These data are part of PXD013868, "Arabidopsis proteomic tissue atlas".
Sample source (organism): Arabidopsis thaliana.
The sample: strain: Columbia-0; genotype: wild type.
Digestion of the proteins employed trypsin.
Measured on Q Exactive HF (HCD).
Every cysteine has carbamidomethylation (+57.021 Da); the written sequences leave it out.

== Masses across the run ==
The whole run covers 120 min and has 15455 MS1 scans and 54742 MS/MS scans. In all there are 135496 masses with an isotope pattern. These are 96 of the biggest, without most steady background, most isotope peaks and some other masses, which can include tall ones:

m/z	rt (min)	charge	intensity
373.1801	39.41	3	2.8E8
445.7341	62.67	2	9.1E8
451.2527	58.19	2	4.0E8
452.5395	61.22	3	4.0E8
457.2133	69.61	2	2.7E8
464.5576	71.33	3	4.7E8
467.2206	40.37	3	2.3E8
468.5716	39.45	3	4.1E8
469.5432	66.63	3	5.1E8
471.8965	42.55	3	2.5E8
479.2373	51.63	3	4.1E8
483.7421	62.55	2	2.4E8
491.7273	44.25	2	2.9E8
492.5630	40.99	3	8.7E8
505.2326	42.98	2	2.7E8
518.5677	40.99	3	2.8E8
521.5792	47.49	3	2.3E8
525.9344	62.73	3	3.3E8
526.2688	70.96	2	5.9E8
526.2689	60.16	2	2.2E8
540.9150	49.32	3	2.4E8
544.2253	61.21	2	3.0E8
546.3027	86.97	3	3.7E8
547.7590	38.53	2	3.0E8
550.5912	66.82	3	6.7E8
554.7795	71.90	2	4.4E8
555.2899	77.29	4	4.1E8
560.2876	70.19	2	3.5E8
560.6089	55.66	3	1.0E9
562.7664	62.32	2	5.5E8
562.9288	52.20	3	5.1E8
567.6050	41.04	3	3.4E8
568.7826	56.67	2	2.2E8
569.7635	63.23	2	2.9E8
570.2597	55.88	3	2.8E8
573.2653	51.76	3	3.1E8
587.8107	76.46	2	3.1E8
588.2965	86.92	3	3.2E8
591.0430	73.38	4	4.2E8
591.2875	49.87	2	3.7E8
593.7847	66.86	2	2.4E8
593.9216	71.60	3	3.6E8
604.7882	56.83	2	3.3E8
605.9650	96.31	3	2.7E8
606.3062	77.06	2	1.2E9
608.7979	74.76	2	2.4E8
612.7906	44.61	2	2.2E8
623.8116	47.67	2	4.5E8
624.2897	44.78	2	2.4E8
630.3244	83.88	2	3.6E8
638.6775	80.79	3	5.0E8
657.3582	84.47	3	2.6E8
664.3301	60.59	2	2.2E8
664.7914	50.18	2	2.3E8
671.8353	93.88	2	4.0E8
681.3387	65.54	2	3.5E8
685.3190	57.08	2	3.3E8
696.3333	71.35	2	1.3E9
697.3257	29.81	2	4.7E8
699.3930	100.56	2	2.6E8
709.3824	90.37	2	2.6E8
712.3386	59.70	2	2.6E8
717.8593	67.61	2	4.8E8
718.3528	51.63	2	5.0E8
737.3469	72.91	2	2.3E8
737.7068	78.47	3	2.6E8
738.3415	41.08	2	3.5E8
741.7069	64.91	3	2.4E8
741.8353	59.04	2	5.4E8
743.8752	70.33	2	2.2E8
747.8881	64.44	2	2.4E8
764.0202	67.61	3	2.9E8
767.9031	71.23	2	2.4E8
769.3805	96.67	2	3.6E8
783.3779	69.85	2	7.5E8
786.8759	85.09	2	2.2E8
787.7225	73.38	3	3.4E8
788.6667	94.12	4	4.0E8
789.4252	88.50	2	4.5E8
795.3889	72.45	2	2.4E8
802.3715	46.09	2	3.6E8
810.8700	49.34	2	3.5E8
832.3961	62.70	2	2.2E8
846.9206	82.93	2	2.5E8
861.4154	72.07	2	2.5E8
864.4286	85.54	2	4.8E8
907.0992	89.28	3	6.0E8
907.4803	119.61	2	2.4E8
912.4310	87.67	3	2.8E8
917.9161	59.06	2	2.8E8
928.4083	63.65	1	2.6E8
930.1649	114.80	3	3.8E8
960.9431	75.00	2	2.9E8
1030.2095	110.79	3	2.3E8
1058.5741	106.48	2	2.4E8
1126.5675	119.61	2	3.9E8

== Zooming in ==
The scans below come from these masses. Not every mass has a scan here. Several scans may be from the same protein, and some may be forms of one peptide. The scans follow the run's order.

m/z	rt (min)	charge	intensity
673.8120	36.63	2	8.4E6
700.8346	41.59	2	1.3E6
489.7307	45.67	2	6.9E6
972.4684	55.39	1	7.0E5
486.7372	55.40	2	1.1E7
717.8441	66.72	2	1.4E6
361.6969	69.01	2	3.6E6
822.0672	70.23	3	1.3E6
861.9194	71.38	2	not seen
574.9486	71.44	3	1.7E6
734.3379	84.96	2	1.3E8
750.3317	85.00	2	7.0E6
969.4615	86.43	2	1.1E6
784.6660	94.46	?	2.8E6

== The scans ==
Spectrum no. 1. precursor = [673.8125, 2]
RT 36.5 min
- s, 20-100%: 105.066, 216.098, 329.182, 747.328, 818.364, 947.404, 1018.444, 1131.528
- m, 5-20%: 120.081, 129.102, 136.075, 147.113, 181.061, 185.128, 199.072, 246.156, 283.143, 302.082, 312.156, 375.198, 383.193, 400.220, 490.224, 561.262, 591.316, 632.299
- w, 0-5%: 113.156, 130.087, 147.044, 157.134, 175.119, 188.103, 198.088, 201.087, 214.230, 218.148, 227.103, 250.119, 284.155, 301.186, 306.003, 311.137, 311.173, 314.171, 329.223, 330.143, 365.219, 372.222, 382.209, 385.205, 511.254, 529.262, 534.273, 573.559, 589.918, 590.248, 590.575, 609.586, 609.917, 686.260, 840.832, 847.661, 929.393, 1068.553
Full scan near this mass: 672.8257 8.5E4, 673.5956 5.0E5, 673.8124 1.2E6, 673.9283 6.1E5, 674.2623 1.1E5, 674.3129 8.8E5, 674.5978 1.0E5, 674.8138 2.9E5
Top candidate: SQLAEADAADEAR - high, 99%
Interpreted peaks:
175.119 → y1
246.156 → y2
375.198 → y3
490.224 → y4
561.262 → y5
632.299 → y6
747.328 → y7
818.364 → y8
947.404 → y9
1018.444 → y10
1131.528 → y11
216.098 → b2
329.182 → b3
400.220 → b4
529.262 → b5
929.393 → y9-H2O
198.088 → b2-H2O
199.072 → b2-NH3
311.173 → b3-H2O
312.156 → b3-NH3
382.209 → b4-H2O
383.193 → b4-NH3
511.254 → b5-H2O
188.103 → a2
301.186 → a3
372.222 → a4
157.134 → internal LA-CO
185.128 → internal LA
201.087 → internal AE
314.171 → internal LAE
385.205 → internal LAEA

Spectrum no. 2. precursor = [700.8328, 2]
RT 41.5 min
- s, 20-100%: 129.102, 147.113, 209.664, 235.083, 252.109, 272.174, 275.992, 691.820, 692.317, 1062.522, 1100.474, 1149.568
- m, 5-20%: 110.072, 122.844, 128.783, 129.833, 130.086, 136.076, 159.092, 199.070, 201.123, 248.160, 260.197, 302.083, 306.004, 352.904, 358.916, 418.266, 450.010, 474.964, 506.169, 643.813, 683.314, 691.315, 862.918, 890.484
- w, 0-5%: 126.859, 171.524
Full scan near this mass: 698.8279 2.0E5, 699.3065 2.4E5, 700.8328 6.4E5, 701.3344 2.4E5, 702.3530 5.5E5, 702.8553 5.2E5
Top candidate: NHSGDTEIESAIK - high, 99%
Interpreted peaks:
147.113 → y1
260.197 → y2
418.266 → y4
890.484 → y8
1062.522 → y10
1149.568 → y11
643.813 → y12++
252.109 → b2
129.102 → y1-H2O
130.086 → y1-NH3
235.083 → b2-NH3
692.317 → p-NH3++
110.072 → immonium H

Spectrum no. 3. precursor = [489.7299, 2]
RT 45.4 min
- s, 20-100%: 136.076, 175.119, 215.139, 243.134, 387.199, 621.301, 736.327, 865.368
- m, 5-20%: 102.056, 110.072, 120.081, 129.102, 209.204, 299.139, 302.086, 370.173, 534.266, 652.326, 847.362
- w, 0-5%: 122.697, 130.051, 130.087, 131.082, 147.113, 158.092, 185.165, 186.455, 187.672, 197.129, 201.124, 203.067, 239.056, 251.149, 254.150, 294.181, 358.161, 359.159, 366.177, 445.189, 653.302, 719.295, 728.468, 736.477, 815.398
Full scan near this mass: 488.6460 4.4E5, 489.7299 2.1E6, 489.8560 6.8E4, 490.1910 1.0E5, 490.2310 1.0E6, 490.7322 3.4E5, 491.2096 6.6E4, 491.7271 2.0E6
Top candidate: LEDSFPDR - high, 99%
Interpreted peaks:
175.119 → y1
387.199 → y3
534.266 → y4
621.301 → y5
736.327 → y6
865.368 → y7
243.134 → b2
358.161 → b3
445.189 → b4
158.092 → y1-NH3
370.173 → y3-NH3
719.295 → y6-NH3
847.362 → y7-H2O
215.139 → a2
203.067 → internal DS
102.056 → immonium E
120.081 → immonium F

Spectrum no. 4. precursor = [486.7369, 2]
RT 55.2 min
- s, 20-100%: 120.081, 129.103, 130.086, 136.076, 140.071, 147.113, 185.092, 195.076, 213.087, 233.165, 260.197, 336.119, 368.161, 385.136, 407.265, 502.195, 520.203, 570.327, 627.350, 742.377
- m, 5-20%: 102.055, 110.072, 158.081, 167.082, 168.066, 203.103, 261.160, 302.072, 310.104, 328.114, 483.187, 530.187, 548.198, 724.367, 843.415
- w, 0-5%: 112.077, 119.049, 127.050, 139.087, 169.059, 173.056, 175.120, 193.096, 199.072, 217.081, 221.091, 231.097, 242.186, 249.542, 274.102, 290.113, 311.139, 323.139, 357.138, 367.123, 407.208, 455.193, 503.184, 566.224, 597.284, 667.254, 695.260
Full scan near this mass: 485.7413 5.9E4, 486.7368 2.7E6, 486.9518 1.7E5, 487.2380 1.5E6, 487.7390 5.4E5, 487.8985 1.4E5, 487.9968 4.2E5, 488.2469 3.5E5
Top candidate: ETDGYFIK - high, 99%
Interpreted peaks:
147.113 → y1
260.197 → y2
407.265 → y3
570.327 → y4
627.350 → y5
742.377 → y6
231.097 → b2
129.103 → y1-H2O
130.086 → y1-NH3
242.186 → y2-H2O
724.367 → y6-H2O
213.087 → b2-H2O
328.114 → b3-H2O
385.136 → b4-H2O
548.198 → b5-H2O
695.260 → b6-H2O
102.055 → a1
203.103 → a2
173.056 → internal DG
193.096 → internal GY-CO
199.072 → internal TD-H2O
217.081 → internal TD
221.091 → internal GY
233.165 → internal FI-CO
261.160 → internal FI
274.102 → internal TDG
311.139 → internal YF
336.119 → internal DGY
368.161 → internal GYF
483.187 → internal DGYF
120.081 → immonium F
136.076 → immonium Y

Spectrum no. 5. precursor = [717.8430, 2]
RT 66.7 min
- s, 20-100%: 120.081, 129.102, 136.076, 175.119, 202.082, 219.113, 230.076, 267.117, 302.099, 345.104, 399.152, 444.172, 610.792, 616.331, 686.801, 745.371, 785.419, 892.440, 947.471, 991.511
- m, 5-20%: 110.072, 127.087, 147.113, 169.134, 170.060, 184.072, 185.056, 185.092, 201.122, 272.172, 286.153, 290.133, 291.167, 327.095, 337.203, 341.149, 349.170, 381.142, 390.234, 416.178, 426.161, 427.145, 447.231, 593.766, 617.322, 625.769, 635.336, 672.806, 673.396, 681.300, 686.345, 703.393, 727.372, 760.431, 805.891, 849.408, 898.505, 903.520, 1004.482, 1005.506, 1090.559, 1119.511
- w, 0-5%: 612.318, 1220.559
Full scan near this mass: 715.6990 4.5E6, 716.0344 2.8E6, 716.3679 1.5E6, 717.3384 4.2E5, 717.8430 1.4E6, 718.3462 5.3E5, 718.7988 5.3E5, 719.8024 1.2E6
Top candidate: NN(+0.98)DVVFEPEVGSK - medium, 75% or N(+0.98)NDVVFEPEVGSK - very low, 25%
Interpreted peaks, assuming the first:
147.113 → y1
291.167 → y3
390.234 → y4
616.331 → y6
745.371 → y7
892.440 → y8
991.511 → y9
230.076 → b2
345.104 → b3
444.172 → b4
129.102 → y1-H2O
327.095 → b3-H2O
426.161 → b4-H2O
427.145 → b4-NH3
202.082 → a2
416.178 → a4
120.081 → immonium F

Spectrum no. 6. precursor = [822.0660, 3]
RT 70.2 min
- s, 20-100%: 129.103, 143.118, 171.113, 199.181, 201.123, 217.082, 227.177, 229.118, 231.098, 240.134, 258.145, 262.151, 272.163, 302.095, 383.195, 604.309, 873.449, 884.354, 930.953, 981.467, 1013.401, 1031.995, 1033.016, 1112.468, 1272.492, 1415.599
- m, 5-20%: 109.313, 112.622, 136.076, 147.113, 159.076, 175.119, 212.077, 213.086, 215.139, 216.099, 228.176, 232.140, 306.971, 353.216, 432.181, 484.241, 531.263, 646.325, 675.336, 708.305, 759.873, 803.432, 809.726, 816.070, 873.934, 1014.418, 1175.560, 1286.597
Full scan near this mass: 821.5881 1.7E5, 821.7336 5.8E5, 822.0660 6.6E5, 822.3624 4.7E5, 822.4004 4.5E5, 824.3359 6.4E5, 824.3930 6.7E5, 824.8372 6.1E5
Top candidate: IGTETTDNLLDQTEEKANVESR isolated at M+1 - high, 99%
Interpreted peaks:
175.119 → y1
262.151 → y2
604.309 → y5
675.336 → y6
803.432 → y7
531.263 → y9++
759.873 → y13++
873.449 → y15++
930.953 → y16++
981.467 → y17++
1031.995 → y18++
1175.560 → y21++
171.113 → b2
272.163 → b3
383.195 → b4-H2O
484.241 → b5-H2O
143.118 → a2
816.070 → p-NH3+++

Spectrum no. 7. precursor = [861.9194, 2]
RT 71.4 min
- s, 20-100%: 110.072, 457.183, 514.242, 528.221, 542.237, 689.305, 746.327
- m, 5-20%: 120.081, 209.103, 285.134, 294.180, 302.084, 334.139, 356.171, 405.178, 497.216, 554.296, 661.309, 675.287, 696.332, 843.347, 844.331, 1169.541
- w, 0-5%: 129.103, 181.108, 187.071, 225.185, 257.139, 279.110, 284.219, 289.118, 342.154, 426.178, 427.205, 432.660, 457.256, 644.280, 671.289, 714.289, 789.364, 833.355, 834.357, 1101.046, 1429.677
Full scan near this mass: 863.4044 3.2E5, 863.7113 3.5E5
Top candidate: DRPTAEEALADPYFK - low, 60% or anything else - low, 40%
Interpreted peaks:
294.180 → y2
554.296 → y4
1169.541 → b11
1429.677 → b13
129.103 → y1-H2O
120.081 → immonium F

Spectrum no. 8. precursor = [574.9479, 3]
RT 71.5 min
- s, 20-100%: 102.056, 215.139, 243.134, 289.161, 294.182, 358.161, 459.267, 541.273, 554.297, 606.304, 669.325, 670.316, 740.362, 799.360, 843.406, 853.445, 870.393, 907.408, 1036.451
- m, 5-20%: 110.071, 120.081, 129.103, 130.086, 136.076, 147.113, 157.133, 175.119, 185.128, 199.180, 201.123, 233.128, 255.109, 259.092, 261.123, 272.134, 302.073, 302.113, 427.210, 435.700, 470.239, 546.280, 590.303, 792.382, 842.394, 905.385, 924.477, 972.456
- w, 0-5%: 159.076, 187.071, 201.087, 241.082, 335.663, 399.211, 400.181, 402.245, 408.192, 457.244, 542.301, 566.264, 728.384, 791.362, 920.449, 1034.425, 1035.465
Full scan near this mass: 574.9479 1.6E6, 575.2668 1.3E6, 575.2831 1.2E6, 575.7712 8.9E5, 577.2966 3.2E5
Top candidate: DRPTAEEALADPYFK - high, 99%
Interpreted peaks:
147.113 → y1
294.182 → y2
457.244 → y3
554.297 → y4
669.325 → y5
740.362 → y6
853.445 → y7
924.477 → y8
272.134 → b2
470.239 → b4
541.273 → b5
670.316 → b6
335.663 → b6++
799.360 → b7
400.181 → b7++
870.393 → b8
435.700 → b8++
129.103 → y1-H2O
130.086 → y1-NH3
255.109 → b2-NH3
157.133 → internal AL-CO
159.076 → internal AD-CO
185.128 → internal AL
187.071 → internal AD
201.087 → internal AE
233.128 → internal PY-CO
241.082 → internal EE-H2O
259.092 → internal EE
261.123 → internal PY
408.192 → internal PYF
102.056 → immonium E
120.081 → immonium F
136.076 → immonium Y
Likely interfering peptide: IEDWM(+15.99)GINR [z=2] - y1 175.119, b2 243.134, y2 289.161, b3 358.161, y3 402.245, y4 459.267, y5 606.304, y6 792.382, y7 907.408, y8 1036.451

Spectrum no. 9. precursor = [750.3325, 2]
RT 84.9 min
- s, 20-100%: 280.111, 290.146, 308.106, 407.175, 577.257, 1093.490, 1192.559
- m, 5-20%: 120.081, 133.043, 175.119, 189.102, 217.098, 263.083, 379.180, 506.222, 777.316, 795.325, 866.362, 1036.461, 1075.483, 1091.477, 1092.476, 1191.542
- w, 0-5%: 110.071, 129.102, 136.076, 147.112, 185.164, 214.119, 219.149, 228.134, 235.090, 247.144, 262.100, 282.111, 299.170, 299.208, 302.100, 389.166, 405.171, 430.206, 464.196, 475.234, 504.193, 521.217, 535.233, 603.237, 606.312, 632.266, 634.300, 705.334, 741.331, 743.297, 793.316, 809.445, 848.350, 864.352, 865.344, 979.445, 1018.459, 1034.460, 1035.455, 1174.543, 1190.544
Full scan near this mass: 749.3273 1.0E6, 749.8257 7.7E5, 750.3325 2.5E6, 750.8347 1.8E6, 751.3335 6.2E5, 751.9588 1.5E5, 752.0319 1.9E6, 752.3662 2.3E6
Top candidate: CFVGGLAW(+31.99)ATDDR - fairly high, 90%
Interpreted peaks:
175.119 → y1
290.146 → y2
405.171 → y3
506.222 → y4
577.257 → y5
795.325 → y6
866.362 → y7
979.445 → y8
1036.461 → y9
1093.490 → y10
1192.559 → y11
308.106 → b2
407.175 → b3
464.196 → b4
521.217 → b5
634.300 → b6
705.334 → b7
777.316 → y6-H2O
848.350 → y7-H2O
1018.459 → y9-H2O
1075.483 → y10-H2O
1174.543 → y11-H2O
389.166 → b3-H2O
133.043 → a1
280.111 → a2
379.180 → a3
741.331 → p-H2O++
214.119 → internal VGG
219.149 → internal FV-CO
228.134 → internal GGL
247.144 → internal FV
299.170 → internal GGLA
120.081 → immonium F

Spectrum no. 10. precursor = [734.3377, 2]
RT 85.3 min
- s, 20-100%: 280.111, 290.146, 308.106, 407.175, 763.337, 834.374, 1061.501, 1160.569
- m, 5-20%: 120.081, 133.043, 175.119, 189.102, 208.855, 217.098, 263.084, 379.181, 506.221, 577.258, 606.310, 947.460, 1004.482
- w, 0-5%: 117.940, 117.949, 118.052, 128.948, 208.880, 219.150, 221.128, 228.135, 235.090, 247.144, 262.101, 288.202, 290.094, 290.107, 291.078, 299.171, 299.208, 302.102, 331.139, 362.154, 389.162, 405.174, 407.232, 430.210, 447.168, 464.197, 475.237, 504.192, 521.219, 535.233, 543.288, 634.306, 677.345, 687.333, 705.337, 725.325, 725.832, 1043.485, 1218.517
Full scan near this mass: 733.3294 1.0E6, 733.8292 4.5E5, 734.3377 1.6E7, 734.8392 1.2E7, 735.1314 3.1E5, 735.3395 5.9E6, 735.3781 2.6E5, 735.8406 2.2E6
Compared with scan 9, the neutral mass is about 31.99 Da lighter. The peaks in common include scan 9's b5, b6, b7, y1, y2, y3, y4 and y5. Shifted by that mass: that scan's y6 to 763.337, y7 to 834.374, y8 to 947.460, y9 to 1004.482, y10 to 1061.501.
Top candidate: CFVGGLAWATDDR - high, 99%
Interpreted peaks:
175.119 → y1
290.146 → y2
405.174 → y3
506.221 → y4
577.258 → y5
763.337 → y6
834.374 → y7
947.460 → y8
1004.482 → y9
1061.501 → y10
1160.569 → y11
308.106 → b2
407.175 → b3
464.197 → b4
521.219 → b5
634.306 → b6
705.337 → b7
1043.485 → y10-H2O
290.094 → b2-H2O
389.162 → b3-H2O
687.333 → b7-H2O
133.043 → a1
280.111 → a2
379.181 → a3
606.310 → a6
677.345 → a7
219.150 → internal FV-CO
228.135 → internal GGL
247.144 → internal FV
299.171 → internal GGLA
430.210 → internal AWAT
120.081 → immonium F

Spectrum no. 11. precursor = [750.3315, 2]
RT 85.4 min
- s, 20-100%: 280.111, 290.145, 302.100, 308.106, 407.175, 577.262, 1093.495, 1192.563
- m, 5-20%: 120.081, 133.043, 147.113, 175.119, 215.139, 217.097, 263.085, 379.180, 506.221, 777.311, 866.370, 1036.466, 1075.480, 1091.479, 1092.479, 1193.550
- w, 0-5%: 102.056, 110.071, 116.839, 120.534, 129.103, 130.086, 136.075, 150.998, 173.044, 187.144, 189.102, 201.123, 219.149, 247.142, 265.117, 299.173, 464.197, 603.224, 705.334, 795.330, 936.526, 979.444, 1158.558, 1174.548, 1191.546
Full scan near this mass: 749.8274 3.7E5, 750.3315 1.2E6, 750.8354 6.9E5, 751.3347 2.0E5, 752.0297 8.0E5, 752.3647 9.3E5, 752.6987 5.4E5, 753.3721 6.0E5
Same precursor as scan 9. The peaks in common include scan 9's y4, y5, y6, y7, y8, y9, y10 and y11.
Top candidate: CFVGGLAW(+31.99)ATDDR - fairly high, 90%
Interpreted peaks:
175.119 → y1
290.145 → y2
506.221 → y4
577.262 → y5
795.330 → y6
866.370 → y7
979.444 → y8
1036.466 → y9
1093.495 → y10
1192.563 → y11
308.106 → b2
407.175 → b3
464.197 → b4
705.334 → b7
777.311 → y6-H2O
1075.480 → y10-H2O
1174.548 → y11-H2O
133.043 → a1
280.111 → a2
379.180 → a3
219.149 → internal FV-CO
247.142 → internal FV
299.173 → internal GGLA
120.081 → immonium F

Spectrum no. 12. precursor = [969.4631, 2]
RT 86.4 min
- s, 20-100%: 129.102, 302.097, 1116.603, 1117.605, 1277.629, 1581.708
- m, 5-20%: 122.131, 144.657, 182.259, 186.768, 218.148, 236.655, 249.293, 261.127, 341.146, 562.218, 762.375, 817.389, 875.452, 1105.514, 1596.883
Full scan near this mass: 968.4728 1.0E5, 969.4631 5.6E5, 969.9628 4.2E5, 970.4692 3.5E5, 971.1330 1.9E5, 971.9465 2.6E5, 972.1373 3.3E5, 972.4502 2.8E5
Top candidate: M(+15.99)LDADVTDSVIGEGCVIK - fairly high, 90%
Interpreted peaks:
762.375 → y7
875.452 → y8
1277.629 → y12
261.127 → b2
562.218 → b5
129.102 → y1-H2O

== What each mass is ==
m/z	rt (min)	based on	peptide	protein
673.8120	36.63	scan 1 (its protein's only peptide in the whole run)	SQLAEADAADEAR	PVA43 (rests on one peptide)
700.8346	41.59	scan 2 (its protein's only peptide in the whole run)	NHSGDTEIESAIK	transaldolase (F4IC59) (rests on one peptide)
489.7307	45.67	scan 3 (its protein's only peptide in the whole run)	LEDSFPDR	SUV3 (rests on one peptide)
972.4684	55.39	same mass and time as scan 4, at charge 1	ETDGYFIK	APS1
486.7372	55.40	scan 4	ETDGYFIK	APS1
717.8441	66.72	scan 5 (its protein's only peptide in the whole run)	NN(+0.98)DVVFEPEVGSK (site uncertain)	SWO1 (rests on one peptide)
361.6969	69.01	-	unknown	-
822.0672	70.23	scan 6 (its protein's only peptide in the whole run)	IGTETTDNLLDQTEEKANVESR isolated at M+1	SWO1 (rests on one peptide)
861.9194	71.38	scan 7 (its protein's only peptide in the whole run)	DRPTAEEALADPYFK (uncertain)	MPK20, if the peptide is right (rests on one peptide)
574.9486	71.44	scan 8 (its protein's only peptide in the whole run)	DRPTAEEALADPYFK	MPK20 (rests on one peptide)
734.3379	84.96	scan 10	CFVGGLAWATDDR	RBG7
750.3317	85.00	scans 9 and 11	CFVGGLAW(+31.99)ATDDR	RBG7
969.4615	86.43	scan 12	M(+15.99)LDADVTDSVIGEGCVIK	APS1
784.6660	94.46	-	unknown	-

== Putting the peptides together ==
- Scans 4 and 12: 2 peptides of Glucose-1-phosphate adenylyltransferase small subunit, chloroplastic (APS1, P55228). These scans cover residues 392-409 and 495-502 of its 520 residues.
- Scans 5 and 6: 2 peptides of Protein SWOLLEN 1 (SWO1, F4JP43). These scans cover residues 225-246 and 1544-1556 of its 2037 residues.